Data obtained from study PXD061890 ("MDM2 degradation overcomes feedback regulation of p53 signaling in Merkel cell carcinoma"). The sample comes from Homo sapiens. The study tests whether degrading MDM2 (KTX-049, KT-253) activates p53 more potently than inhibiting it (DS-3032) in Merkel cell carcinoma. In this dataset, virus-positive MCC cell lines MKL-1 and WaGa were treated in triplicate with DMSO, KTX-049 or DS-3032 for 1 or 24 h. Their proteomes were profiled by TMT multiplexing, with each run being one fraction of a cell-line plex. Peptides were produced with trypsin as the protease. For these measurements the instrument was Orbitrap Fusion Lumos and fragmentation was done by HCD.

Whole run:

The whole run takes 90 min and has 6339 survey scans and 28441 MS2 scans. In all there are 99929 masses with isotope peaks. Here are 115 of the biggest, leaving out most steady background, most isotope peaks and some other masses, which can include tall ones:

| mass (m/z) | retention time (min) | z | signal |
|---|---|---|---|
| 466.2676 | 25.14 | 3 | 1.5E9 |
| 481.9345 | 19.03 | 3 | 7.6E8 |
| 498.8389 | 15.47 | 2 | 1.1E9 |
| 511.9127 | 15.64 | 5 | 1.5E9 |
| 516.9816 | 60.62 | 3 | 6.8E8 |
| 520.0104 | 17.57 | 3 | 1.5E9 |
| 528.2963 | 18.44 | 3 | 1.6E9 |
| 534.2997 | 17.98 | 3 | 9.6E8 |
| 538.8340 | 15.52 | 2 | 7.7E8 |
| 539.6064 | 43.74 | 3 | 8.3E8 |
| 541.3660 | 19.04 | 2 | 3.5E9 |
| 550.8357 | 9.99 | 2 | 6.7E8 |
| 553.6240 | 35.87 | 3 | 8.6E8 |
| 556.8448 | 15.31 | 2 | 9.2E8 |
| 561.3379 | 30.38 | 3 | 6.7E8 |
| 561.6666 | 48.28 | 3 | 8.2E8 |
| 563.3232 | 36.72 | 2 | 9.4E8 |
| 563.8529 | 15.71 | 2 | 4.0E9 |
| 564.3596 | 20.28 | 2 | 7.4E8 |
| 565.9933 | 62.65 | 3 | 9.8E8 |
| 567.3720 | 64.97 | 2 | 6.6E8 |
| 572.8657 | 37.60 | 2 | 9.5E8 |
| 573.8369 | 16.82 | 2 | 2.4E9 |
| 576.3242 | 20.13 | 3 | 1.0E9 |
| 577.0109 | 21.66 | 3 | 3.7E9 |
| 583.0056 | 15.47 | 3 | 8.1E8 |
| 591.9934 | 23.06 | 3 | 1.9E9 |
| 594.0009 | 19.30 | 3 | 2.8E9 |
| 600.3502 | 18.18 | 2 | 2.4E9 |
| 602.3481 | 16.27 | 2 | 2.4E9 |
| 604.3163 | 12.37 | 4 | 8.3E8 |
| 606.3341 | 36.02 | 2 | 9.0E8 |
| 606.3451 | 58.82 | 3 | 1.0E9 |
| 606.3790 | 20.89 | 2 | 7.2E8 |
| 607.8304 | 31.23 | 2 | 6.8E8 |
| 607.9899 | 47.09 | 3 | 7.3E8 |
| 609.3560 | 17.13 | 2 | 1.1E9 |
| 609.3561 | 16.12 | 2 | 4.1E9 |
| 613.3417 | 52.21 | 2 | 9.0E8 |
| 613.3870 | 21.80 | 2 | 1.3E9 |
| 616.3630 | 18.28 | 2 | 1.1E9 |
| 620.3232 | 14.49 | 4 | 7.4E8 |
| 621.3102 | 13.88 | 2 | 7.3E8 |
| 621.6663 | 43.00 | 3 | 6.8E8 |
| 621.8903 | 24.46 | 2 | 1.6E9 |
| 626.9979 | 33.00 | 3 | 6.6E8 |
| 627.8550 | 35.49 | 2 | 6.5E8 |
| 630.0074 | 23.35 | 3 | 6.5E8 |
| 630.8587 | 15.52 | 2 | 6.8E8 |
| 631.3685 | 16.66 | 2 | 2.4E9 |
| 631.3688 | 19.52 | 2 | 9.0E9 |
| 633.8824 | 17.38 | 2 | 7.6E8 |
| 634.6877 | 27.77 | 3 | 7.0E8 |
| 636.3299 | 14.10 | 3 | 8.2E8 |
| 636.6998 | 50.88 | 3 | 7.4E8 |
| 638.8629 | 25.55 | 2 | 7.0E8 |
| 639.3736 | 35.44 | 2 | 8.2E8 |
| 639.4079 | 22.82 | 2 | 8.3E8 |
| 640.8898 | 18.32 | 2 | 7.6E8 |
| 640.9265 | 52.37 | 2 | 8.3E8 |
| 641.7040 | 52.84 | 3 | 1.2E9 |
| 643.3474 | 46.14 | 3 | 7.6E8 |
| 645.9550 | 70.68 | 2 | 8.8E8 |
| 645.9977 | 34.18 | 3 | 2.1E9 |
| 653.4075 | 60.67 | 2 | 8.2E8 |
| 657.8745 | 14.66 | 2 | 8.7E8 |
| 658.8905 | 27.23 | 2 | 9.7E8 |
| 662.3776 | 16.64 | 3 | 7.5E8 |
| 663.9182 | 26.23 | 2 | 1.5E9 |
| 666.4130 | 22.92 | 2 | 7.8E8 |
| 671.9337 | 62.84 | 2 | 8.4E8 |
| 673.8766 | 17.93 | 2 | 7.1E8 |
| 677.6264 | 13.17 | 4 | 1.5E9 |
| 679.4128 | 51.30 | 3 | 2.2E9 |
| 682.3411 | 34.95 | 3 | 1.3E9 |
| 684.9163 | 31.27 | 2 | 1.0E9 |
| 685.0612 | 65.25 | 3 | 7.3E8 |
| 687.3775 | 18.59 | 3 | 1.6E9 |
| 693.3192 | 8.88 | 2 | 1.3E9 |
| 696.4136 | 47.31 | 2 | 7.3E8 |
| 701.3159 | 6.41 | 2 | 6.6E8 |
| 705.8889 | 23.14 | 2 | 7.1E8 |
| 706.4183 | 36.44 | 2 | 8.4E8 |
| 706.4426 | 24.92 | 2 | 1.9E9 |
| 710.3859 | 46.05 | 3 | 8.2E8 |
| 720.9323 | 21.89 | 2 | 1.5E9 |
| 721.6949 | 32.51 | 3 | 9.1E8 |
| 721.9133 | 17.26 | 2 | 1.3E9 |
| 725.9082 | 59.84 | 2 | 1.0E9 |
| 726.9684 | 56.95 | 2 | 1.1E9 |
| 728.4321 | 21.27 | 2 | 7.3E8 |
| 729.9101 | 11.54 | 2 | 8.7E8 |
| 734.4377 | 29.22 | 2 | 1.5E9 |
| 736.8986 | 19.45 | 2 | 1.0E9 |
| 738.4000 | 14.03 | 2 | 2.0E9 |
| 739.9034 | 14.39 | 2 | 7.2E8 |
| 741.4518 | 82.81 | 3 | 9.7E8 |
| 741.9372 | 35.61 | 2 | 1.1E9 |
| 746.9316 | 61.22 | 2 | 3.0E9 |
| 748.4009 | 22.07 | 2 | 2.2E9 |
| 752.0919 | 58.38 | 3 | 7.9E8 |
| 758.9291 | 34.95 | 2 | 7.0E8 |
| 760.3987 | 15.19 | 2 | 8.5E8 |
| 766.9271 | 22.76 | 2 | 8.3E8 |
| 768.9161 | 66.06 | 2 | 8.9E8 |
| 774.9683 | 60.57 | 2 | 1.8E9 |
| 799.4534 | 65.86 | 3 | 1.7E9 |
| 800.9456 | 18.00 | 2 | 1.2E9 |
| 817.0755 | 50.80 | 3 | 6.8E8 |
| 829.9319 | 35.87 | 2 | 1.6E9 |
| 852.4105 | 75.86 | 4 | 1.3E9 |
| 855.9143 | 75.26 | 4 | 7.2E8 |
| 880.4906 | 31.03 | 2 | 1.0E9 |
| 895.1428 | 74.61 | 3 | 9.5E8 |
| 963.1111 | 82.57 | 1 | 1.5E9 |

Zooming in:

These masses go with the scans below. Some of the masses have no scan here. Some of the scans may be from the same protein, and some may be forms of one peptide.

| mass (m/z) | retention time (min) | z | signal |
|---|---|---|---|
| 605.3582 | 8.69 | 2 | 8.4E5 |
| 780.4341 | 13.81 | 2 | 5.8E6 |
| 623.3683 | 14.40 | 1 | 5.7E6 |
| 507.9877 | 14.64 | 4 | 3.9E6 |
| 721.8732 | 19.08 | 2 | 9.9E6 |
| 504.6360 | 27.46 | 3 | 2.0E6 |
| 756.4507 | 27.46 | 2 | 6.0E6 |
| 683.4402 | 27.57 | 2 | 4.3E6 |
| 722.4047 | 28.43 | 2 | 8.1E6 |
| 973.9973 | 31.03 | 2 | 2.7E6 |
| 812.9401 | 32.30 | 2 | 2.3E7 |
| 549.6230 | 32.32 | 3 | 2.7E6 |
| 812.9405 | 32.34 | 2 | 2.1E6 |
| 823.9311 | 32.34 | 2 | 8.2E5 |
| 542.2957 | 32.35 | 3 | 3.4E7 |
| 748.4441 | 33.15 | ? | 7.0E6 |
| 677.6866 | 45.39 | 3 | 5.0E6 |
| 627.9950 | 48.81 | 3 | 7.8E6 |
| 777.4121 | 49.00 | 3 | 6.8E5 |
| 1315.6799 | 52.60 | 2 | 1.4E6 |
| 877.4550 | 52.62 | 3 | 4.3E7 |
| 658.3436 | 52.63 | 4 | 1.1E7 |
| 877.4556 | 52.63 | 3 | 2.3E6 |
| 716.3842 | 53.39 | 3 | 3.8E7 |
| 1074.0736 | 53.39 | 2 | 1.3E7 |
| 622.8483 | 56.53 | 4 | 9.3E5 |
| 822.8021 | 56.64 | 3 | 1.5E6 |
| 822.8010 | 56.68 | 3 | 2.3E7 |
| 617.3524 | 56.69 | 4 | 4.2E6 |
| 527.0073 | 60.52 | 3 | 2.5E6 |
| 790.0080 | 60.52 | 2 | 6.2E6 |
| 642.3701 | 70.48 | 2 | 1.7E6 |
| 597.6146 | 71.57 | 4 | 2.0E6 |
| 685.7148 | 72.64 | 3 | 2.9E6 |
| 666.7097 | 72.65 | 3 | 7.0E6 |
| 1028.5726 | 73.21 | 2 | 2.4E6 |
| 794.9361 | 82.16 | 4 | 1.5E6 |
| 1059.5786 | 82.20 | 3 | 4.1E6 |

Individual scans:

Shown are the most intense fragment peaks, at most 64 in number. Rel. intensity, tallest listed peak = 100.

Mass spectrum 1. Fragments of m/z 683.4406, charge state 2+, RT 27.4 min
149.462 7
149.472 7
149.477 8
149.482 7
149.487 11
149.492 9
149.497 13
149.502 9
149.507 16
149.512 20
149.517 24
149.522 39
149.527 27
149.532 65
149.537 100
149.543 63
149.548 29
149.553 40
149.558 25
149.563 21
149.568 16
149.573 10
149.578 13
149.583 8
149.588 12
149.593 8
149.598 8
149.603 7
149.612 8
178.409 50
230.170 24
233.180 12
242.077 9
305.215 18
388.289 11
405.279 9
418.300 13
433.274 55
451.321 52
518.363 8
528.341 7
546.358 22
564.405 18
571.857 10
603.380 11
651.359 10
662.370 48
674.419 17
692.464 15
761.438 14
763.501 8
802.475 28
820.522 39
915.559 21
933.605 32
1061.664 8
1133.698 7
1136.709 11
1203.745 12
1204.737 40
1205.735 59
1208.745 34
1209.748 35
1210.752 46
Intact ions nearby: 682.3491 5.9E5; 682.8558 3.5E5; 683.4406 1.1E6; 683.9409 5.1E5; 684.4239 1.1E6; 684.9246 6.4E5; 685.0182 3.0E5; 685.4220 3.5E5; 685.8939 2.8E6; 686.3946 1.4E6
What it could be:
  (+304.21)-QIGAQLK(+304.21) (prob. 0.99)
Protein: Uracil phosphoribosyltransferase homolog (UPRT, Q96BW1)
Fragment ions: 305.22 -> intact tag, 405.28 -> a1, 433.27 -> b1, 451.32 -> y1, 518.36 -> a2, 546.36 -> b2, 564.41 -> y2, 603.38 -> b3, 674.42 -> b4, 692.46 -> y3, 763.50 -> y4, 802.48 -> b5, 820.52 -> y5, 915.56 -> b6, 933.61 -> y6

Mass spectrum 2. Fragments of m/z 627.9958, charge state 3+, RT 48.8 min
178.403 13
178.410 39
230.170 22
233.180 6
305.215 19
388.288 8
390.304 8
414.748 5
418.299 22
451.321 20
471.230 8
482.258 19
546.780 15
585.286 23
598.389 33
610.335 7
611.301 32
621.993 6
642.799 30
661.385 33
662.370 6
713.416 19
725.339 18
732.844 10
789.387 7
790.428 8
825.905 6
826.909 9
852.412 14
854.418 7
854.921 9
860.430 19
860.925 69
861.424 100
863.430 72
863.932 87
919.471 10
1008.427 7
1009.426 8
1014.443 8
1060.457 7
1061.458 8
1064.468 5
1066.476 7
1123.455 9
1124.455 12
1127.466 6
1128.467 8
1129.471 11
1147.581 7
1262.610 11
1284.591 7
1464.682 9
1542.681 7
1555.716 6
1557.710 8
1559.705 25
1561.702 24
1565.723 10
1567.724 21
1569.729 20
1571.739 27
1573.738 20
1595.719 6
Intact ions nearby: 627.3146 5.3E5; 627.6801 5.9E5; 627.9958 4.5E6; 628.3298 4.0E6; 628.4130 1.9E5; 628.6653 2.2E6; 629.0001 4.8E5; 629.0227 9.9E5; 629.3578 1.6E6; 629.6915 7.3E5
What it could be:
  (+304.21)-IGADEEIDDFK(+304.21) plus a sodium ion in place of a proton (+21.982 Da), site not determined (prob. 0.90)
Protein: Peptidyl-prolyl cis-trans isomerase-like 4 (PPIL4, Q8WUA2)
Fragment ions: 305.22 -> intact tag, 390.30 -> a1, 418.30 -> b1, 451.32 -> y1, 482.26 -> y5^2, 546.78 -> y6^2, 598.39 -> y2, 611.30 -> y7^2, 621.99 -> precursor-18^3, 661.39 -> b4, 732.84 -> y10^2, 790.43 -> b5, 919.47 -> b6, 1147.58 -> b8, 1284.59 -> b9, 1464.68 -> y10

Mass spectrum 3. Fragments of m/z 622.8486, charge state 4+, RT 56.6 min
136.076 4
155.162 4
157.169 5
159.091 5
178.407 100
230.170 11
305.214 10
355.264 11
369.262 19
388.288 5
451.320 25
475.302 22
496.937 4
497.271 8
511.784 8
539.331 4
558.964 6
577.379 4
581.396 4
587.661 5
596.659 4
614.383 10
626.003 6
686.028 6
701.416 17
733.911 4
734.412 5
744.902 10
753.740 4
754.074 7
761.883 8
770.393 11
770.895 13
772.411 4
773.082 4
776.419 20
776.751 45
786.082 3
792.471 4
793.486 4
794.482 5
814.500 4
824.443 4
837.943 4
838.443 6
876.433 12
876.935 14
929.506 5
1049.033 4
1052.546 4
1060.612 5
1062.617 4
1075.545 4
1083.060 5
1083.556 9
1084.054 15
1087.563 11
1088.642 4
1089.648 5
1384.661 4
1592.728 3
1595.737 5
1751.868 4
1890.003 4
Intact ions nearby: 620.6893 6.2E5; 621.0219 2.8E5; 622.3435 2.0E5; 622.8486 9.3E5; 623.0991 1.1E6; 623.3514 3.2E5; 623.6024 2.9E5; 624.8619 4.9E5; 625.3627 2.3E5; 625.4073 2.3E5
What it could be:
  (+304.21)-K(+304.21)PDQPYEWLSYK(+304.21) and a sodium ion in place of a proton (+21.982 Da), position not fixed by the fragments (prob. 0.90)
Protein: Long-chain-fatty-acid--CoA ligase 1 (ACSL1, P33121)
Fragment ions: 136.08 -> Y immonium, 159.09 -> W immonium, 305.21 -> intact tag, 369.26 -> b1^2, 451.32 -> y1, 475.30 -> b3^2, 539.33 -> b4^2, 614.38 -> y2, 701.42 -> y3, 744.90 -> b7^2, 761.88 -> y9-17^2, 770.39 -> y9^2, 770.90 -> y9^2 iso1, 814.50 -> y4, 837.94 -> b8^2, 838.44 -> b8^2 iso1, 876.43 -> y11^2, 876.94 -> y11^2 iso1, 1751.87 -> y11

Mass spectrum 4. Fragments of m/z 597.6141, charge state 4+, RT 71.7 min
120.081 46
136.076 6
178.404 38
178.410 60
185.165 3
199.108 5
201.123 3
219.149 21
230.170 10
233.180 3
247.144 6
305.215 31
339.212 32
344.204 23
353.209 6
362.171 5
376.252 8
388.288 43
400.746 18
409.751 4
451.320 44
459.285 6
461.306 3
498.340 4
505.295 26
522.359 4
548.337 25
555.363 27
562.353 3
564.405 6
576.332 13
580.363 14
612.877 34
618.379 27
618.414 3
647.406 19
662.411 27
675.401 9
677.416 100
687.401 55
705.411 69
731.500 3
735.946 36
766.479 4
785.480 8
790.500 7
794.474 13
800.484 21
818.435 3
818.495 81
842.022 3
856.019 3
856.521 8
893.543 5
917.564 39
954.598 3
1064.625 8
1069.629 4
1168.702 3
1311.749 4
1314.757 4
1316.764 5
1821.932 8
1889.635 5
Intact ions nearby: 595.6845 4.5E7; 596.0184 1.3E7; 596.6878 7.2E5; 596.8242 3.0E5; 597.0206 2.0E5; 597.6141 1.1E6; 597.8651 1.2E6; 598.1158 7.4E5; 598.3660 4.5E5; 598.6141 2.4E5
What it could be:
  (+304.21)-AELSLVFVDK(+304.21)PEK(+304.21) (prob. 0.99)
Protein: Long-chain-fatty-acid--CoA ligase 1 (ACSL1, P33121)
Fragment ions: 120.08 -> F immonium, 201.12 -> internal LS, 219.15 -> internal VF-28, 247.14 -> internal VF, 305.22 -> intact tag, 339.21 -> y3^2, 362.17 -> internal FVD, 376.25 -> b1, 451.32 -> y1, 505.30 -> b2, 548.34 -> internal DK(+304.21), 555.36 -> y4^2, 562.35 -> y2-18, 580.36 -> y2, 612.88 -> y5^2, 618.38 -> b3, 647.41 -> internal VDK(+304.21), 662.41 -> y6^2, 677.42 -> y3, 687.40 -> b4-18, 705.41 -> b4, 735.95 -> y7^2, 785.48 -> y8^2, 790.50 -> a5, 794.47 -> internal FVDK(+304.21), 800.48 -> b5-18, 818.50 -> b5, 842.02 -> y9^2, 856.02 -> b10^2, 917.56 -> b6, 1064.63 -> b7

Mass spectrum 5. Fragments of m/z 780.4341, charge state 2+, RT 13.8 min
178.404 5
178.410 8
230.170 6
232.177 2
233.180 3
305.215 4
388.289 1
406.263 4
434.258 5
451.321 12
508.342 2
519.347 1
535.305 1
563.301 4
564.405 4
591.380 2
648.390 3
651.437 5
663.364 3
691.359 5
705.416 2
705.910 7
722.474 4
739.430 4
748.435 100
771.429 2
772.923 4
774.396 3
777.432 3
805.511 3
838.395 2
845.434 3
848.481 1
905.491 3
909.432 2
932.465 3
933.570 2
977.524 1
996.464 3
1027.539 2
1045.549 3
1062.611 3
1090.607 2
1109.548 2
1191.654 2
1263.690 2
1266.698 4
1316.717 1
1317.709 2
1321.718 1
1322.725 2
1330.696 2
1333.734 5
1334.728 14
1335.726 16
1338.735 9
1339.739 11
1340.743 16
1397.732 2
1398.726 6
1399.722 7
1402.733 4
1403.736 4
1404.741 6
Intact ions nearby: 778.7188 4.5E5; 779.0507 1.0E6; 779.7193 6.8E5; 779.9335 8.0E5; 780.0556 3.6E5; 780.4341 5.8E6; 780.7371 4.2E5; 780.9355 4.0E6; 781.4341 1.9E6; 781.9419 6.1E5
What it could be:
  (+304.21)-EEQM(+15.99)ASIK(+304.21) (prob. 0.99)
Protein: Inhibitor of growth protein 3 (ING3, Q9NXR8)
Fragment ions: 305.22 -> intact tag, 406.26 -> a1, 434.26 -> b1, 451.32 -> y1, 535.31 -> a2, 563.30 -> b2, 564.41 -> y2, 651.44 -> y3, 663.36 -> a3, 691.36 -> b3, 722.47 -> y4, 748.44 -> precursor-64^2, 771.43 -> precursor-18^2, 774.40 -> b4-64, 805.51 -> y5-64, 838.40 -> b4, 845.43 -> b5-64, 909.43 -> b5, 932.47 -> b6-64, 933.57 -> y6-64, 996.46 -> b6, 1045.55 -> b7-64, 1062.61 -> y7-64, 1109.55 -> b7

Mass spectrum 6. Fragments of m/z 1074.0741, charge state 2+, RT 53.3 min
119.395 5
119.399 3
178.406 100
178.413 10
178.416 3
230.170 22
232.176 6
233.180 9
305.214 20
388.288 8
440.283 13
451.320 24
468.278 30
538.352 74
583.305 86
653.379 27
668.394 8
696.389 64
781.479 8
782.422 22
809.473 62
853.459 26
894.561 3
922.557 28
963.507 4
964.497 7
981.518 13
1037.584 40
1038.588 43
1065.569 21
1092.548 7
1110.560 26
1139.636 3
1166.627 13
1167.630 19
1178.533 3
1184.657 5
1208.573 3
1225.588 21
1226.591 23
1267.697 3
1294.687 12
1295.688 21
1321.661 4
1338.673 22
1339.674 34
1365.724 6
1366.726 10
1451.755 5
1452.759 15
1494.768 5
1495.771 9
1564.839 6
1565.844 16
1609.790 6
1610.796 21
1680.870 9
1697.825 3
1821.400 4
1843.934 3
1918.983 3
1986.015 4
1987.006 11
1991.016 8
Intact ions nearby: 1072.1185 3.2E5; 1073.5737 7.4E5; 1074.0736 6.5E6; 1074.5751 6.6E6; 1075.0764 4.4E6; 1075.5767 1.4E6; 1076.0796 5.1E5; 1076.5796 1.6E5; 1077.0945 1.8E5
What it could be:
  (+304.21)-YDLILDEQAEDSK(+304.21) (prob. 0.99)
Protein: Peptidyl-prolyl cis-trans isomerase-like 4 (PPIL4, Q8WUA2)
Fragment ions: 305.21 -> intact tag, 440.28 -> a1, 451.32 -> y1, 468.28 -> b1, 538.35 -> y2, 583.31 -> b2, 653.38 -> y3, 668.39 -> a3, 696.39 -> b3, 781.48 -> a4, 782.42 -> y4, 809.47 -> b4, 853.46 -> y5, 894.56 -> a5, 922.56 -> b5, 963.51 -> y6-18, 964.50 -> y6-17, 981.52 -> y6, 1037.58 -> b6, 1038.59 -> b6 iso1, 1065.57 -> precursor-17^2, 1092.55 -> y7-18, 1110.56 -> y7, 1166.63 -> b7, 1225.59 -> y8, 1226.59 -> y8 iso1, 1294.69 -> b8, 1338.67 -> y9, 1339.67 -> y9 iso1, 1365.72 -> b9, 1366.73 -> b9 iso1, 1451.76 -> y10, 1494.77 -> b10, 1564.84 -> y11, 1609.79 -> b11

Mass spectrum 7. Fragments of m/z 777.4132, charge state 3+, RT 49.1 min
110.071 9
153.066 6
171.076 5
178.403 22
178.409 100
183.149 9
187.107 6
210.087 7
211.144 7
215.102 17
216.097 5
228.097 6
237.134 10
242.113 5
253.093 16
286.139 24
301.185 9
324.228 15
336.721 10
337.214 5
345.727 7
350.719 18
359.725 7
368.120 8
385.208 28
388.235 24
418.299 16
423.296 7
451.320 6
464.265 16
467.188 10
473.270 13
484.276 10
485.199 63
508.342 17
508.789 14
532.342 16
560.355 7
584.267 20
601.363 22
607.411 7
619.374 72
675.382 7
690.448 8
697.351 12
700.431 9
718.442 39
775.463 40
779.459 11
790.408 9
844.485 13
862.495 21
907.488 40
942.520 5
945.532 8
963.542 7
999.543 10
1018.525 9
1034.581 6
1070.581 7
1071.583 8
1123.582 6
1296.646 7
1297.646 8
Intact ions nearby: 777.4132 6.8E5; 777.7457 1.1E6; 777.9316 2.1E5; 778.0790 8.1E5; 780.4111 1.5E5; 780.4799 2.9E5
What it could be:
  (+304.21)-INSVGSTASSSQPLLVHDDV (prob. 0.99)
Protein: Mast/stem cell growth factor receptor Kit (KIT, P10721)
Fragment ions: 110.07 -> H immonium, 183.15 -> internal PL-28, 187.11 -> internal SV, 211.14 -> internal PL, 215.10 -> y2-18, 216.10 -> internal SQ, 237.13 -> internal VH, 253.09 -> internal HD, 324.23 -> internal PLL, 368.12 -> internal HDD, 418.30 -> b1, 423.30 -> internal PLLV, 467.19 -> y4-18, 485.20 -> y4, 532.34 -> b2, 560.36 -> internal PLLVH, 584.27 -> y5, 601.36 -> b3-18, 619.37 -> b3, 675.38 -> internal PLLVHD, 690.45 -> a4, 697.35 -> y6, 700.43 -> b4-18, 718.44 -> b4, 775.46 -> b5, 844.49 -> b6-18, 862.50 -> b6, 907.49 -> y8, 945.53 -> b7-18, 963.54 -> b7, 1018.53 -> y9-17, 1034.58 -> b8, 1296.65 -> y12, 1297.65 -> y12 iso1

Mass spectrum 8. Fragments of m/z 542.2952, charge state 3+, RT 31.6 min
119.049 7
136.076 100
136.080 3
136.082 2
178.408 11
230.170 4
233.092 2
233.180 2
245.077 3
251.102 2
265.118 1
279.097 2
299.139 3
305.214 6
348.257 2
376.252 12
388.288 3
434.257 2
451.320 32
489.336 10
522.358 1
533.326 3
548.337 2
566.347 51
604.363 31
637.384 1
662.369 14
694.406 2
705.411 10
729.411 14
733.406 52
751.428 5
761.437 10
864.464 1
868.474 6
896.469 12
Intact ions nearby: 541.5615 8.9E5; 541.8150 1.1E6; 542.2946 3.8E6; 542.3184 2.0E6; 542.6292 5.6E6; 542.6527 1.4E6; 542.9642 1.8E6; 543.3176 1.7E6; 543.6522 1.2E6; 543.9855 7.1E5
What it could be:
  (+304.21)-ALDEYYDK(+304.21) (prob. 0.99)
Protein: V-type proton ATPase catalytic subunit A (ATP6V1A, P38606)
Fragment ions: 136.08 -> Y immonium, 245.08 -> internal DE, 251.10 -> internal YD-28, 279.10 -> internal YD, 305.21 -> intact tag, 348.26 -> a1, 376.25 -> b1, 451.32 -> y1, 489.34 -> b2, 548.34 -> y2-18, 566.35 -> y2, 604.36 -> b3, 705.41 -> a4, 729.41 -> y3, 733.41 -> b4, 868.47 -> a5, 896.47 -> b5
Probable co-eluting peptide: (+304.21)-EVEVIGGADK(+304.21) (3+, m/z 542.32): 533.33 -> b2, 637.38 -> y3, 662.37 -> b3, 694.41 -> y4, 751.43 -> y5, 761.44 -> b4

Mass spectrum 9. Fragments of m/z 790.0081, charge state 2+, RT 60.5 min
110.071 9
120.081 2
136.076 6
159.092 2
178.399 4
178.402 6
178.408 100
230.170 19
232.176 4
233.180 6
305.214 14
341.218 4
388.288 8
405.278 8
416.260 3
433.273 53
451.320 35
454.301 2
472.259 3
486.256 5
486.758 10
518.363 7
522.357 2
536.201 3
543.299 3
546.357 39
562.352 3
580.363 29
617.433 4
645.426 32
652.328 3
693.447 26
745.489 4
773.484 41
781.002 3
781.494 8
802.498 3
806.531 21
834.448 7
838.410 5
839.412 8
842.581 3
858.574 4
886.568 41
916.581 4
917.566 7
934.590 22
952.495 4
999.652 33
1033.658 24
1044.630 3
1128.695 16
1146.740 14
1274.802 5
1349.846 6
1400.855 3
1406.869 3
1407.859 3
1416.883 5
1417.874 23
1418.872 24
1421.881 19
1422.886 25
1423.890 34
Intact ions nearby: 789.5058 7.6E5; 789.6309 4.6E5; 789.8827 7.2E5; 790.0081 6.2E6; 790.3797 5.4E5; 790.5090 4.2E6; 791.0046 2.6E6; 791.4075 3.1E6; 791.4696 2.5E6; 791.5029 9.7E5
What it could be:
  (+304.21)-QIVQLIEK(+304.21) (prob. 0.99)
Protein: Mast/stem cell growth factor receptor Kit (KIT, P10721)
Fragment ions: 305.21 -> intact tag, 341.22 -> internal IVQ, 405.28 -> a1, 433.27 -> b1, 451.32 -> y1, 454.30 -> internal IVQL, 518.36 -> a2, 546.36 -> b2, 562.35 -> y2-18, 580.36 -> y2, 617.43 -> a3, 645.43 -> b3, 693.45 -> y3, 745.49 -> a4, 773.48 -> b4, 781.00 -> precursor-18^2, 781.49 -> precursor-17^2, 806.53 -> y4, 858.57 -> a5, 886.57 -> b5, 916.58 -> y5-18, 917.57 -> y5-17, 934.59 -> y5, 999.65 -> b6, 1033.66 -> y6, 1128.70 -> b7, 1146.74 -> y7

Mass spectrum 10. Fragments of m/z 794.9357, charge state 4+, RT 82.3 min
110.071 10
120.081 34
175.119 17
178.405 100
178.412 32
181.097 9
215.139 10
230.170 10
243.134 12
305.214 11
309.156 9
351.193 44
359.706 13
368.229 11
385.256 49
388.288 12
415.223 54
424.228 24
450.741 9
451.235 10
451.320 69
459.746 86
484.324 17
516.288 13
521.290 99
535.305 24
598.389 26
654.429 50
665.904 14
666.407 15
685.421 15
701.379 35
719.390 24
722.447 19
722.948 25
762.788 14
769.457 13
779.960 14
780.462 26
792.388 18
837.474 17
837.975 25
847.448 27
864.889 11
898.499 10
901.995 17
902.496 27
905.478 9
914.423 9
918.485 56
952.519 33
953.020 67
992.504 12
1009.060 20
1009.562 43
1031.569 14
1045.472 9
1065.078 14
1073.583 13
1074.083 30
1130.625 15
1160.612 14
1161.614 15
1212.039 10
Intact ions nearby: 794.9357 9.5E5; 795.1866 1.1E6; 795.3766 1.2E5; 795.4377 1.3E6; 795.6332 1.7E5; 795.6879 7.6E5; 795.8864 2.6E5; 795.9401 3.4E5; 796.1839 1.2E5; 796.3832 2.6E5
What it could be:
  (+304.21)-SEPTQALELTEDDIK(+304.21)EDGIVPLR (prob. 0.99)
Protein: Thioredoxin-like protein 1 (TXNL1, O43396)
Fragment ions: 175.12 -> y1, 305.21 -> intact tag, 368.23 -> y3-17, 385.26 -> y3, 484.32 -> y4, 521.29 -> b2, 654.43 -> y6, 665.90 -> y9^2, 666.41 -> y9^2 iso1, 701.38 -> b4-18, 719.39 -> b4, 722.45 -> y10^2, 722.95 -> y10^2 iso1, 769.46 -> y7, 779.96 -> y11^2, 780.46 -> y11^2 iso1, 837.47 -> y12^2, 837.98 -> y12^2 iso1, 847.45 -> b5, 898.50 -> y8, 902.00 -> y13^2, 902.50 -> y13^2 iso1, 918.49 -> b6, 952.52 -> y14^2, 953.02 -> y14^2 iso1, 1009.06 -> y15^2, 1009.56 -> y15^2 iso1, 1031.57 -> b7, 1065.08 -> y16-17^2, 1073.58 -> y16^2, 1074.08 -> y16^2 iso1, 1160.61 -> b8, 1161.61 -> b8 iso1

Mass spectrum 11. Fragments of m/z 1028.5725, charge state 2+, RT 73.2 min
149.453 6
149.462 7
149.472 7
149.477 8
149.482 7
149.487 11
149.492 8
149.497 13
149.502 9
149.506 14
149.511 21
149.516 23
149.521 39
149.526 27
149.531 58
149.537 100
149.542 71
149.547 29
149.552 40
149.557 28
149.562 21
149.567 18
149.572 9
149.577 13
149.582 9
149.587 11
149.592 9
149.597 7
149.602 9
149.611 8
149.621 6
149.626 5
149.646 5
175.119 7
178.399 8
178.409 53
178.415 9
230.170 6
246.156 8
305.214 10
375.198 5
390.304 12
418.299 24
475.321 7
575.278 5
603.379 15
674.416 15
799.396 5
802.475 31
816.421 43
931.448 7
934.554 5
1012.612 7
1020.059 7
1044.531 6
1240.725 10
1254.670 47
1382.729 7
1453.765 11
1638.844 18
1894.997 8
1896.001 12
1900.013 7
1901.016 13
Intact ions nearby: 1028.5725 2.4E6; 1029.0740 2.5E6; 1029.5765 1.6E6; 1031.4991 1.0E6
What it could be: not identified

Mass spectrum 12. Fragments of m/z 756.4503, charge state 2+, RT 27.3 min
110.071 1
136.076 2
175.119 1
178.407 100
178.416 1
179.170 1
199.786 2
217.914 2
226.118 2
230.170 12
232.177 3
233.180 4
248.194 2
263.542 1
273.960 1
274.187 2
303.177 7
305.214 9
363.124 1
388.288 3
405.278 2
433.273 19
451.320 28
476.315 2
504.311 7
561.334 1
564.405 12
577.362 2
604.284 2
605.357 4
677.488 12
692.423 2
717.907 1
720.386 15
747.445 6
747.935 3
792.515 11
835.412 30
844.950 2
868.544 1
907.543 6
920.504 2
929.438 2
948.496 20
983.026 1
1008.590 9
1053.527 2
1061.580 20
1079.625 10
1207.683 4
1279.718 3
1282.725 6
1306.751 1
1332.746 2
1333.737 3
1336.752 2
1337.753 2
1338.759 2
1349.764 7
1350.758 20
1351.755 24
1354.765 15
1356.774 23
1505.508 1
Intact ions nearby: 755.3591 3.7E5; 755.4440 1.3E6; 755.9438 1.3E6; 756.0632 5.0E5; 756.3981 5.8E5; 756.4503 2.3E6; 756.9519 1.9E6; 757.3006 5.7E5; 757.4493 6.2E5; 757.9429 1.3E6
What it could be:
  (+304.21)-QATDDIIK(+304.21) (prob. 0.99)
Protein: Intraflagellar transport protein 74 homolog (IFT74, Q96LB3)
Fragment ions: 305.21 -> intact tag, 405.28 -> a1, 433.27 -> b1, 451.32 -> y1, 476.32 -> a2, 504.31 -> b2, 564.41 -> y2, 577.36 -> a3, 605.36 -> b3, 677.49 -> y3, 720.39 -> b4, 747.45 -> precursor-18^2, 747.94 -> precursor-17^2, 792.52 -> y4, 835.41 -> b5, 907.54 -> y5, 920.50 -> a6, 948.50 -> b6, 1008.59 -> y6, 1061.58 -> b7, 1079.63 -> y7

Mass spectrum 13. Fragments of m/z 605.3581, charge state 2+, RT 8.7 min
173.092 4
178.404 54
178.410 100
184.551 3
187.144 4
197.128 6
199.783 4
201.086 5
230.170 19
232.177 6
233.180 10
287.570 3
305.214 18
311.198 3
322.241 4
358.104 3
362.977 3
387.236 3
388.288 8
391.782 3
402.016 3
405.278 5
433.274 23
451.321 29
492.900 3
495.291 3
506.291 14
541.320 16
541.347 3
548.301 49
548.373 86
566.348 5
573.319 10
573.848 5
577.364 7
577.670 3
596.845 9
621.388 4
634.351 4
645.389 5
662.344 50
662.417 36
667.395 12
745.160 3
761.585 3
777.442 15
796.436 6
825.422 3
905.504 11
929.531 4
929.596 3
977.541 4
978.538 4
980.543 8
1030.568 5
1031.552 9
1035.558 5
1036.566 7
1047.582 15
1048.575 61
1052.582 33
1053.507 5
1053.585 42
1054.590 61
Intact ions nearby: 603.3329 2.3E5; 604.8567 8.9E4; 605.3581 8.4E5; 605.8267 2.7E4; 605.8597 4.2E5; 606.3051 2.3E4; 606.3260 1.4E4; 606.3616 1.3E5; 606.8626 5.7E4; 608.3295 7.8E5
What it could be:
  (+304.21)-AGDGGPK(+304.21) (prob. 0.60)
Fragment ions: 305.21 -> intact tag, 405.28 -> a2, 433.27 -> b2, 451.32 -> y1, 548.30 -> b3, 548.37 -> y2, 596.85 -> precursor-17^2, 634.35 -> a5, 645.39 -> y4-17, 662.34 -> b5, 662.42 -> y4, 777.44 -> y5

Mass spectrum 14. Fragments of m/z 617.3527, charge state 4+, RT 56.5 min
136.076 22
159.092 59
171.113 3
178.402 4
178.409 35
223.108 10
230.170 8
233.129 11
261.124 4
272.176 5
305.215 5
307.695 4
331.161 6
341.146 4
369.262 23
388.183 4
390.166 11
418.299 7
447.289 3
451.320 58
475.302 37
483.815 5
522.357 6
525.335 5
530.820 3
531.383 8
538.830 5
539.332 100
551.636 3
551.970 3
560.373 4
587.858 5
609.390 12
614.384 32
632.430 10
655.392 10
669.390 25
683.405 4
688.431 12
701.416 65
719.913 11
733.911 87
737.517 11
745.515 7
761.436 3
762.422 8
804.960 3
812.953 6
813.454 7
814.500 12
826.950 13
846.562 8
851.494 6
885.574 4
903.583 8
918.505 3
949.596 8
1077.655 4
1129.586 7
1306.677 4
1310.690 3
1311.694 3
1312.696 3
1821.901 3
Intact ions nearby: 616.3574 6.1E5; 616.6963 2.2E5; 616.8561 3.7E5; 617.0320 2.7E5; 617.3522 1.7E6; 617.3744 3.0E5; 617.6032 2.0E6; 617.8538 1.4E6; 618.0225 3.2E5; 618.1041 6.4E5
Relative to scan 3, the neutral mass is about 21.98 Da lighter. The peaks in common include scan 3's b1^2, b3^2, b4^2, y1, y2, y3 and y4. Moved by the same mass, divided by the ion's charge: that scan's b7^2 to 733.91, b8^2 to 826.95.
What it could be:
  (+304.21)-K(+304.21)PDQPYEWLSYK(+304.21) (prob. 0.99)
Protein: Long-chain-fatty-acid--CoA ligase 1 (ACSL1, P33121)
Fragment ions: 136.08 -> Y immonium, 159.09 -> W immonium, 233.13 -> internal PY-28, 261.12 -> internal PY, 305.22 -> intact tag, 307.70 -> y2^2, 341.15 -> internal PDQ, 369.26 -> b1^2, 390.17 -> internal PYE, 451.32 -> y1, 475.30 -> b3^2, 530.82 -> b4-17^2, 539.33 -> b4^2, 587.86 -> b5^2, 614.38 -> y2, 669.39 -> b6^2, 683.41 -> y3-18, 701.42 -> y3, 733.91 -> b7^2, 737.52 -> b1, 814.50 -> y4, 826.95 -> b8^2, 949.60 -> b3, 1077.66 -> b4

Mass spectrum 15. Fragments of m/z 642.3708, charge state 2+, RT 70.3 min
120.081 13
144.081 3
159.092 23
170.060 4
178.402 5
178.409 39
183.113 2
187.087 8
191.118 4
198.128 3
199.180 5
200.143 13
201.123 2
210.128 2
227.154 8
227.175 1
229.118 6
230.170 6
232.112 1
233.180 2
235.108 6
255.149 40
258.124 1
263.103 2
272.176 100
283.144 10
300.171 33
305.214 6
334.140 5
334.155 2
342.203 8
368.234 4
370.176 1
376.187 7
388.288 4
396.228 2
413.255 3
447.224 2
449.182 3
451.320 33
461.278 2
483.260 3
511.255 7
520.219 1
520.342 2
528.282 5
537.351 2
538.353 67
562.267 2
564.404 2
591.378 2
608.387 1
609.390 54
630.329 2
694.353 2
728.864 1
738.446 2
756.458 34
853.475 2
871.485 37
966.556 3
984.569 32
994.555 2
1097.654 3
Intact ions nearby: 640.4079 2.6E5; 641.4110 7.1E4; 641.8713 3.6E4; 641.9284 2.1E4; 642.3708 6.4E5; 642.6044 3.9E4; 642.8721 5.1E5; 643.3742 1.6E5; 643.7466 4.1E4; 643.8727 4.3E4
What it could be:
  WLLDFASK(+304.21) (prob. 0.99)
Protein: Long-chain-fatty-acid--CoA ligase 1 (ACSL1, P33121)
Fragment ions: 120.08 -> F immonium, 159.09 -> W immonium, 199.18 -> internal LL-28, 201.12 -> internal LD-28, 227.18 -> internal LL, 229.12 -> internal LD, 235.11 -> internal DF-28, 263.10 -> internal DF, 272.18 -> a2, 300.17 -> b2, 305.21 -> intact tag, 334.14 -> internal DFA, 342.20 -> internal LLD, 376.19 -> internal LDF, 413.26 -> b3, 447.22 -> internal LDFA, 451.32 -> y1, 520.34 -> y2-18, 528.28 -> b4, 538.35 -> y2, 591.38 -> y3-18, 609.39 -> y3, 738.45 -> y4-18, 756.46 -> y4, 853.48 -> y5-18, 871.49 -> y5, 966.56 -> y6-18, 984.57 -> y6, 1097.65 -> y7

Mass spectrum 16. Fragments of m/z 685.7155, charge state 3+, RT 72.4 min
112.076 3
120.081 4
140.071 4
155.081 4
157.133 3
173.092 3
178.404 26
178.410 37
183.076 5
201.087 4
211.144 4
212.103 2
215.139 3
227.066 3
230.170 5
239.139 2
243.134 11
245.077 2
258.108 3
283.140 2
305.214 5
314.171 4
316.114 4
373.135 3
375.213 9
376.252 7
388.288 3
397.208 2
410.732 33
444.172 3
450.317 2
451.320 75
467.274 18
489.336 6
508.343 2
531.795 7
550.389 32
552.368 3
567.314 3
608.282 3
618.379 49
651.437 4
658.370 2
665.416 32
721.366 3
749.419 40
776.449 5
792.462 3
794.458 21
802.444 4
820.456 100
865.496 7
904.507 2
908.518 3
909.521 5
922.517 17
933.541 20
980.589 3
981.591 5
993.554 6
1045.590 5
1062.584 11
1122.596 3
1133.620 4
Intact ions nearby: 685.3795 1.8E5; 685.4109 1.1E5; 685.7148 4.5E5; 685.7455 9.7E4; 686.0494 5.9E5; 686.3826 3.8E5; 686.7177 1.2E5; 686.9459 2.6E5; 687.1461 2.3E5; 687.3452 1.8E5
What it could be:
  (+304.21)-ALEMAIEAGAEDVK(+304.21) (prob. 0.99)
Protein: Translational activator of cytochrome c oxidase 1 (TACO1, Q9BSH4)
Fragment ions: 173.09 -> internal EA-28, 183.08 -> internal EA-18, 201.09 -> internal EA, 215.14 -> internal LE-28, 227.07 -> internal ED-18, 243.13 -> internal LE, 245.08 -> internal ED, 258.11 -> internal EAG, 305.21 -> intact tag, 314.17 -> internal AIE, 316.11 -> internal AED, 373.14 -> internal GAED, 376.25 -> b1, 451.32 -> y1, 489.34 -> b2, 550.39 -> y2, 618.38 -> b3, 665.42 -> y3, 749.42 -> b4, 776.45 -> y4-18, 792.46 -> a5, 794.46 -> y4, 802.44 -> b5-18, 820.46 -> b5, 865.50 -> y5, 904.51 -> y6-18, 922.52 -> y6, 933.54 -> b6, 993.55 -> y7, 1062.58 -> b7, 1122.60 -> y8, 1133.62 -> b8

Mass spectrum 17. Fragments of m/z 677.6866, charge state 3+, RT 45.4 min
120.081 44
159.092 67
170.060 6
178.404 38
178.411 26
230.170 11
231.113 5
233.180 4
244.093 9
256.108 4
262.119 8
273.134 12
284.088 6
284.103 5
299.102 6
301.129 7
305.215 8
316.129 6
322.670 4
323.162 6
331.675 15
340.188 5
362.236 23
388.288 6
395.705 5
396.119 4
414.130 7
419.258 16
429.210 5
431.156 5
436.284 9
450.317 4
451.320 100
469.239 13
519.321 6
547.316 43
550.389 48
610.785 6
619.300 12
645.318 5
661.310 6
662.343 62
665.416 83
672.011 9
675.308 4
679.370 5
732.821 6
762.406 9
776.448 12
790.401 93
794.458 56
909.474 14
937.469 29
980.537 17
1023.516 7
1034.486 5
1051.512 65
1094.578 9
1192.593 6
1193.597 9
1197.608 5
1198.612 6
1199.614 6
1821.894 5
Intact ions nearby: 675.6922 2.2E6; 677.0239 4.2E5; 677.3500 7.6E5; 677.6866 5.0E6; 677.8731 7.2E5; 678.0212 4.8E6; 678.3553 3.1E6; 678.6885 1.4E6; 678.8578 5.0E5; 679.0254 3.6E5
What it could be:
  (+304.21)-GGQDQFNWEDVK(+304.21) (prob. 0.99)
Protein: Multiple myeloma tumor-associated protein 2 (MMTAG2, Q9BU76)
Fragment ions: 120.08 -> F immonium, 159.09 -> W immonium, 244.09 -> internal QD, 262.12 -> internal FN, 273.13 -> internal NW-28, 301.13 -> internal NW, 305.22 -> intact tag, 316.13 -> internal WE, 362.24 -> b1, 419.26 -> b2, 431.16 -> internal WED, 451.32 -> y1, 519.32 -> a3, 547.32 -> b3, 550.39 -> y2, 645.32 -> b4-17, 662.34 -> b4, 665.42 -> y3, 672.01 -> precursor-17^3, 762.41 -> a5, 776.45 -> y4-18, 790.40 -> b5, 794.46 -> y4, 909.47 -> a6, 937.47 -> b6, 980.54 -> y5, 1023.52 -> a7, 1034.49 -> b7-17, 1051.51 -> b7, 1094.58 -> y6

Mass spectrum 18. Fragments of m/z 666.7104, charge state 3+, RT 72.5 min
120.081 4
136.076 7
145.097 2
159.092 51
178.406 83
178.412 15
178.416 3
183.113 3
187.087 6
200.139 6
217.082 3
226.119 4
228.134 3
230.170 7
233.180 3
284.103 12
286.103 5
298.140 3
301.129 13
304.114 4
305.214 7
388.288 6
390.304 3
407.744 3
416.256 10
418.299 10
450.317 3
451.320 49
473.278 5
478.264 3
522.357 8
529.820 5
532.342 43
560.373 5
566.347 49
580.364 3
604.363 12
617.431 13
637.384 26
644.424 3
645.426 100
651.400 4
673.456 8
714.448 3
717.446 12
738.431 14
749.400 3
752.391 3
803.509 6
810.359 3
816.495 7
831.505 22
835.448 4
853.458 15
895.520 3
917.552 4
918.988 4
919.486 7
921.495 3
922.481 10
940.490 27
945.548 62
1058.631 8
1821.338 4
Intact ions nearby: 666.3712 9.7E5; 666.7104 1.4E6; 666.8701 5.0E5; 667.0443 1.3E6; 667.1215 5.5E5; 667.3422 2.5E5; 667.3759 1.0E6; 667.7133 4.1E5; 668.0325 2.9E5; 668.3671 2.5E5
What it could be:
  (+304.21)-LNIWNISDTADK(+304.21) (prob. 0.99)
Protein: WD repeat-containing protein 7 (WDR7, Q9Y4E6)
Fragment ions: 159.09 -> W immonium, 200.14 -> internal NI-28, 217.08 -> internal DT, 228.13 -> internal NI, 286.10 -> internal SDT-18, 301.13 -> internal WN, 304.11 -> internal SDT, 305.21 -> intact tag, 390.30 -> a1, 418.30 -> b1, 451.32 -> y1, 532.34 -> b2, 566.35 -> y2, 617.43 -> a3, 637.38 -> y3, 645.43 -> b3, 738.43 -> y4, 803.51 -> a4, 831.51 -> b4, 835.45 -> y5-18, 853.46 -> y5, 917.55 -> a5, 922.48 -> y6-18, 940.49 -> y6, 945.55 -> b5, 1058.63 -> b6

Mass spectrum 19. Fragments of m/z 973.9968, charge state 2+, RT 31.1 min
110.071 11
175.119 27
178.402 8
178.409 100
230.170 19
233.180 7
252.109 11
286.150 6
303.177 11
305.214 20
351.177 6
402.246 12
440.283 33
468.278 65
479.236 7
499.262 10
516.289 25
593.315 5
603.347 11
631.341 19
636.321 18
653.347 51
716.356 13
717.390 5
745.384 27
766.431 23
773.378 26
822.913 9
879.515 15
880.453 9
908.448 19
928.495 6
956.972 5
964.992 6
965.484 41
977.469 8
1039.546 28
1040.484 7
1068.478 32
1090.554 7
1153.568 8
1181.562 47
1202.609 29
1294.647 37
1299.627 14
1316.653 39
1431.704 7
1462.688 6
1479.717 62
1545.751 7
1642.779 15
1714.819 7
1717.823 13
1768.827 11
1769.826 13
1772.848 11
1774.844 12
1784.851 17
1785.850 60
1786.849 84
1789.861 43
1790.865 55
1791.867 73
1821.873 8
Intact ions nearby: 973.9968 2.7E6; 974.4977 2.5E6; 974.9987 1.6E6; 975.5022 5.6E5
What it could be:
  (+304.21)-YYNYC(+57.02)LIHNVQR (prob. 0.99)
Protein: Peptidyl-prolyl cis-trans isomerase-like 4 (PPIL4, Q8WUA2)
Fragment ions: 110.07 -> H immonium, 175.12 -> y1, 252.11 -> internal HN, 286.15 -> y2-17, 303.18 -> y2, 305.21 -> intact tag, 351.18 -> internal HNV, 402.25 -> y3, 440.28 -> a1, 468.28 -> b1, 479.24 -> internal HNVQ, 499.26 -> y4-17, 516.29 -> y4, 603.35 -> a2, 631.34 -> b2, 636.32 -> y5-17, 653.35 -> y5, 716.36 -> b8^2, 717.39 -> a3, 745.38 -> b3, 766.43 -> y6, 773.38 -> b9^2, 822.91 -> b10^2, 879.52 -> y7, 880.45 -> a4, 908.45 -> b4, 964.99 -> precursor-18^2, 965.48 -> precursor-17^2, 1039.55 -> y8, 1040.48 -> a5, 1068.48 -> b5, 1153.57 -> a6, 1181.56 -> b6, 1202.61 -> y9, 1294.65 -> b7, 1299.63 -> y10-17, 1316.65 -> y10, 1431.70 -> b8, 1462.69 -> y11-17, 1479.72 -> y11, 1545.75 -> b9

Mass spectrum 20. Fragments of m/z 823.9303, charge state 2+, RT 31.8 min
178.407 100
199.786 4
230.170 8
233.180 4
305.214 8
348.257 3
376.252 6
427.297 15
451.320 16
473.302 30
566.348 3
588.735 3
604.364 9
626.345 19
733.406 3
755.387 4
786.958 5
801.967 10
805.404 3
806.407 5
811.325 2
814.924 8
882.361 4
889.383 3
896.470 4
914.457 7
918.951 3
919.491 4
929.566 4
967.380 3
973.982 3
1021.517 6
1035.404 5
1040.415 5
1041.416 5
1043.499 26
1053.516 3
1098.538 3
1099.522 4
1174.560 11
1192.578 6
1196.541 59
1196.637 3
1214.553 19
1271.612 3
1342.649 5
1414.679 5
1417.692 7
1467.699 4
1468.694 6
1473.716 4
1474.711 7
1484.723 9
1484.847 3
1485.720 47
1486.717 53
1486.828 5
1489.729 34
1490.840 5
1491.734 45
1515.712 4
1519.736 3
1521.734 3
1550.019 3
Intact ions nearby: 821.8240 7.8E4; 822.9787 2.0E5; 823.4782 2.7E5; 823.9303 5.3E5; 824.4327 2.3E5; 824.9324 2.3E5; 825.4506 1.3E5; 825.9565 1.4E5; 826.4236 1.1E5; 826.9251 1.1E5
Relative to scan 8, this peptide measures about 21.98 Da heavier. Recurring here: that scan's b1, b3, b4, b5 and y1.
What it could be:
  (+304.21)-ALDEYYDK(+304.21) + a sodium ion in place of a proton (+21.982 Da) (site open) (prob. 0.90)
Protein: V-type proton ATPase catalytic subunit A (ATP6V1A, P38606)
Fragment ions: 305.21 -> intact tag, 348.26 -> a1, 376.25 -> b1, 451.32 -> y1, 604.36 -> b3, 733.41 -> b4, 814.92 -> precursor-18^2, 896.47 -> b5, 914.46 -> y4, 1043.50 -> y5, 1196.54 -> b7, 1271.61 -> y7

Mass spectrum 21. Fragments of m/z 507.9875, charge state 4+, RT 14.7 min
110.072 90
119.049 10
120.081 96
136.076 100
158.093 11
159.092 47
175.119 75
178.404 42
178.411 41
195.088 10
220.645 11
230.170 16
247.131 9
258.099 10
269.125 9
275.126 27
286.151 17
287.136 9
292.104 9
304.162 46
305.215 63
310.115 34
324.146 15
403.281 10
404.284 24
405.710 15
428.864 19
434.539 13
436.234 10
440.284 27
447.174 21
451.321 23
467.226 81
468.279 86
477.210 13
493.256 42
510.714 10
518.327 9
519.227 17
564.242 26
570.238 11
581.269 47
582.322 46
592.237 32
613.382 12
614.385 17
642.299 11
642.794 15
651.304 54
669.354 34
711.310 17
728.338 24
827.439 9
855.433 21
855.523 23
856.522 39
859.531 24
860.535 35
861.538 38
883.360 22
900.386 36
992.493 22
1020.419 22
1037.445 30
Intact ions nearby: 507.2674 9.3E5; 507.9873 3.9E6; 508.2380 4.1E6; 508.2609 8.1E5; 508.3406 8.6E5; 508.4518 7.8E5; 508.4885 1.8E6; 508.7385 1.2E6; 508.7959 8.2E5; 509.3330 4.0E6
What it could be:
  (+304.21)-YNSWHHGDFNYER (prob. 0.99)
Protein: Mast/stem cell growth factor receptor Kit (KIT, P10721)
Fragment ions: 110.07 -> H immonium, 120.08 -> F immonium, 136.08 -> Y immonium, 158.09 -> y1-17, 159.09 -> W immonium, 175.12 -> y1, 195.09 -> internal HG, 247.13 -> internal HH-28, 275.13 -> internal HH, 286.15 -> y2-18, 287.14 -> y2-17, 304.16 -> y2, 305.22 -> intact tag, 310.12 -> internal HGD, 324.15 -> internal WH, 434.54 -> b8^3, 440.28 -> a1, 447.17 -> internal HHGD, 467.23 -> y3, 468.28 -> b1, 510.71 -> y8-17^2, 519.23 -> y8^2, 564.24 -> y4-17, 581.27 -> y4, 582.32 -> b2, 642.30 -> b8-18^2, 642.79 -> b8-17^2, 651.30 -> b8^2, 669.35 -> b3, 711.31 -> y5-17, 728.34 -> y5, 827.44 -> a4, 855.43 -> b4, 883.36 -> y7-17, 900.39 -> y7, 992.49 -> b5, 1020.42 -> y8-17, 1037.45 -> y8

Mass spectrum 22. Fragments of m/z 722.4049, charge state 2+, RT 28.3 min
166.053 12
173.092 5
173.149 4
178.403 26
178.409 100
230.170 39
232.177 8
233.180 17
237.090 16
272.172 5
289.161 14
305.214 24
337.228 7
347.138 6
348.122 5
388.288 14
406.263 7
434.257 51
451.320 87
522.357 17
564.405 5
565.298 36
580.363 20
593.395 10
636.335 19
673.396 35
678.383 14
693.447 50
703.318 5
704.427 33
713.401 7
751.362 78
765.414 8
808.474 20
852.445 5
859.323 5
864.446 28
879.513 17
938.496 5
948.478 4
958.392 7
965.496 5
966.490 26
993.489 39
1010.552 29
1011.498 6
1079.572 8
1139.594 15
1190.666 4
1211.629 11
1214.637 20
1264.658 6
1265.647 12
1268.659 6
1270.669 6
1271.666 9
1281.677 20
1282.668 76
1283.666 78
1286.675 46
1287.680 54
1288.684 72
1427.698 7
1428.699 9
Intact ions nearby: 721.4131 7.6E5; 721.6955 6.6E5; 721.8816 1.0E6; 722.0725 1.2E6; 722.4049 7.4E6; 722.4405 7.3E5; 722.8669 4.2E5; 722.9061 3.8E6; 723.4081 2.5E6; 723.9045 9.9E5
What it could be:
  (+304.21)-EMADLEK(+304.21) (prob. 0.99)
Protein: COMM domain-containing protein 5 (COMMD5, Q9GZQ3)
Fragment ions: 305.21 -> intact tag, 406.26 -> a1, 434.26 -> b1, 451.32 -> y1, 565.30 -> b2, 580.36 -> y2, 636.34 -> b3, 693.45 -> y3, 713.40 -> precursor-18^2, 751.36 -> b4, 808.47 -> y4, 864.45 -> b5, 879.51 -> y5, 965.50 -> a6, 993.49 -> b6, 1010.55 -> y6

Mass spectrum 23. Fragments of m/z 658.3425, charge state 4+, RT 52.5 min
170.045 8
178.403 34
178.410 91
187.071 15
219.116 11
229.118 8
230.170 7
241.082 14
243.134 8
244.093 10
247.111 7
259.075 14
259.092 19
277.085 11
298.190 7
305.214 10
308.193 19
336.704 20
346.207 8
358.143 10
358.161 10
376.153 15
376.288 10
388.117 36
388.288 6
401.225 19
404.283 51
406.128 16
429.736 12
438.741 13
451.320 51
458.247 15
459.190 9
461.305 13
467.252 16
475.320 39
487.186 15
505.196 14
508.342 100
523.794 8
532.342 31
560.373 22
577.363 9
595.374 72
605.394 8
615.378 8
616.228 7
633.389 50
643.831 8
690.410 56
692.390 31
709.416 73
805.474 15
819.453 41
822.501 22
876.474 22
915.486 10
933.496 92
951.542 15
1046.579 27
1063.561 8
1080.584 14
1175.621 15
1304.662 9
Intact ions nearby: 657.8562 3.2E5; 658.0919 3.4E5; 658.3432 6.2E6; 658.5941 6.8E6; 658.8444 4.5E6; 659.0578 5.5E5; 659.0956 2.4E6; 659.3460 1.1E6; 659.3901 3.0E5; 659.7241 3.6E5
What it could be:
  (+304.21)-VAGTGEGGLEEM(+15.99)VEELNSGK(+304.21) (prob. 0.99)
Protein: Drebrin-like protein (DBNL, Q9UJU6)
Fragment ions: 187.07 -> internal GE, 219.12 -> internal M(+15.99)V-28, 229.12 -> internal VE, 241.08 -> internal EE-18, 243.13 -> internal LE, 244.09 -> internal GEG, 247.11 -> internal M(+15.99)V, 259.08 -> internal EM(+15.99)-18, 259.09 -> internal EE, 277.09 -> internal EM(+15.99), 298.19 -> y3^2, 305.21 -> intact tag, 346.21 -> y4-18^2, 358.14 -> internal EM(+15.99)V-18, 358.16 -> internal VEE, 376.15 -> internal EM(+15.99)V, 376.29 -> a1, 388.12 -> internal EEM(+15.99)-18, 404.28 -> b1, 406.13 -> internal EEM(+15.99), 451.32 -> y1, 475.32 -> b2, 505.20 -> internal EEM(+15.99)V, 508.34 -> y2, 532.34 -> b3, 577.36 -> y3-18, 595.37 -> y3, 605.39 -> a4, 615.38 -> b4-18, 633.39 -> b4, 690.41 -> b5, 692.39 -> y4-17, 709.42 -> y4, 805.47 -> y5-17, 819.45 -> b6, 822.50 -> y5, 876.47 -> b7, 915.49 -> b8-18, 933.50 -> b8, 951.54 -> y6, 1046.58 -> b9, 1063.56 -> y7-17, 1080.58 -> y7, 1175.62 -> b10, 1304.66 -> b11

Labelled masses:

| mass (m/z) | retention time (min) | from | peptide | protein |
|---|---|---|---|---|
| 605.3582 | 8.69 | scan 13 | (+304.21)-AGDGGPK(+304.21) (uncertain) | - |
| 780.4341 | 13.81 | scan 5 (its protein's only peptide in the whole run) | (+304.21)-EEQM(+15.99)ASIK(+304.21) | ING3 (rests on one peptide) |
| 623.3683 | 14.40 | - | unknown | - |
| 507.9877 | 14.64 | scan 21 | (+304.21)-YNSWHHGDFNYER | KIT |
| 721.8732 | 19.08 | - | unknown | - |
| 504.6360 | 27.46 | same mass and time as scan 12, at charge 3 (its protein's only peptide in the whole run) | (+304.21)-QATDDIIK(+304.21) | IFT74 (rests on one peptide) |
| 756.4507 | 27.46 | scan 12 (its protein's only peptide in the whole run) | (+304.21)-QATDDIIK(+304.21) | IFT74 (rests on one peptide) |
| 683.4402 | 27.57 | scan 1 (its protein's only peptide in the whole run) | (+304.21)-QIGAQLK(+304.21) | UPRT (rests on one peptide) |
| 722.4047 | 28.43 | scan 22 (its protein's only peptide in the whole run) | (+304.21)-EMADLEK(+304.21) | COMMD5 (rests on one peptide) |
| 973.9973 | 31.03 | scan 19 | (+304.21)-YYNYC(+57.02)LIHNVQR | PPIL4 |
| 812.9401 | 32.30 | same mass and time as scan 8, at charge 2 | (+304.21)-ALDEYYDK(+304.21) | ATP6V1A |
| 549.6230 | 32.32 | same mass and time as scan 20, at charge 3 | (+304.21)-ALDEYYDK(+304.21) and a sodium ion in place of a proton (+21.982 Da), position not fixed by the fragments | ATP6V1A |
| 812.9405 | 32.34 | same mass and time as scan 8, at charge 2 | (+304.21)-ALDEYYDK(+304.21) | ATP6V1A |
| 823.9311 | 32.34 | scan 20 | (+304.21)-ALDEYYDK(+304.21) + a sodium ion in place of a proton (+21.982 Da) (site open) | ATP6V1A |
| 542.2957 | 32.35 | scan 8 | (+304.21)-ALDEYYDK(+304.21) | ATP6V1A |
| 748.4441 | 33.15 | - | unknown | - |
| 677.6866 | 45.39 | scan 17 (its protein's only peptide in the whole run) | (+304.21)-GGQDQFNWEDVK(+304.21) | MMTAG2 (rests on one peptide) |
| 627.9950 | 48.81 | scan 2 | (+304.21)-IGADEEIDDFK(+304.21) plus a sodium ion in place of a proton (+21.982 Da), site not determined | PPIL4 |
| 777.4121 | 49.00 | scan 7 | (+304.21)-INSVGSTASSSQPLLVHDDV | KIT |
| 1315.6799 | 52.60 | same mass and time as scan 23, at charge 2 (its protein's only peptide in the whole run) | (+304.21)-VAGTGEGGLEEM(+15.99)VEELNSGK(+304.21) | DBNL (rests on one peptide) |
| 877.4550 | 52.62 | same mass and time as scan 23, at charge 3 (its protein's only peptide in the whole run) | (+304.21)-VAGTGEGGLEEM(+15.99)VEELNSGK(+304.21) | DBNL (rests on one peptide) |
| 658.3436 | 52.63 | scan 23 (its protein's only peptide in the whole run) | (+304.21)-VAGTGEGGLEEM(+15.99)VEELNSGK(+304.21) | DBNL (rests on one peptide) |
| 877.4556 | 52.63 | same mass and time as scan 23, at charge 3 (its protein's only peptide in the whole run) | (+304.21)-VAGTGEGGLEEM(+15.99)VEELNSGK(+304.21) | DBNL (rests on one peptide) |
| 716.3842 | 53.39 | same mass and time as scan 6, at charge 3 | (+304.21)-YDLILDEQAEDSK(+304.21) | PPIL4 |
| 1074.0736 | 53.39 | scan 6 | (+304.21)-YDLILDEQAEDSK(+304.21) | PPIL4 |
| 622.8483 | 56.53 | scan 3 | (+304.21)-K(+304.21)PDQPYEWLSYK(+304.21) and a sodium ion in place of a proton (+21.982 Da), position not fixed by the fragments | ACSL1 |
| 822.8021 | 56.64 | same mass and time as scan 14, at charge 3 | (+304.21)-K(+304.21)PDQPYEWLSYK(+304.21) | ACSL1 |
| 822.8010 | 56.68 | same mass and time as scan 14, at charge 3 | (+304.21)-K(+304.21)PDQPYEWLSYK(+304.21) | ACSL1 |
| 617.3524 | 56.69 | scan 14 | (+304.21)-K(+304.21)PDQPYEWLSYK(+304.21) | ACSL1 |
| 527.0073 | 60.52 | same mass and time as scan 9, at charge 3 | (+304.21)-QIVQLIEK(+304.21) | KIT |
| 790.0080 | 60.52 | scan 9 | (+304.21)-QIVQLIEK(+304.21) | KIT |
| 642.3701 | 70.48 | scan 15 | WLLDFASK(+304.21) | ACSL1 |
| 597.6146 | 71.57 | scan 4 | (+304.21)-AELSLVFVDK(+304.21)PEK(+304.21) | ACSL1 |
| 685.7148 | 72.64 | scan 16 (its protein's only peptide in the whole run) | (+304.21)-ALEMAIEAGAEDVK(+304.21) | TACO1 (rests on one peptide) |
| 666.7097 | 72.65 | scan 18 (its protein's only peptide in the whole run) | (+304.21)-LNIWNISDTADK(+304.21) | WDR7 (rests on one peptide) |
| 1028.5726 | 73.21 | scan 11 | unknown | - |
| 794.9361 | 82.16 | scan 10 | (+304.21)-SEPTQALELTEDDIK(+304.21)EDGIVPLR | TXNL1 |
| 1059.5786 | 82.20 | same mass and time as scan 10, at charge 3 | (+304.21)-SEPTQALELTEDDIK(+304.21)EDGIVPLR | TXNL1 |

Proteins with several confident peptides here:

- Scans 2, 6 and 19: 3 peptides of Peptidyl-prolyl cis-trans isomerase-like 4 (PPIL4, Q8WUA2). These scans cover residues 36-47, 191-201 and 363-375 of its 492 residues.
- Scans 3, 4, 14 and 15: 3 peptides of Long-chain-fatty-acid--CoA ligase 1 (ACSL1, P33121). These scans cover residues 113-124, 193-205 and 388-395 of its 698 residues.
- Scans 7, 9 and 21: 3 peptides of Mast/stem cell growth factor receptor Kit (KIT, P10721). These scans cover residues 259-271, 919-926 and 957-976 of its 976 residues.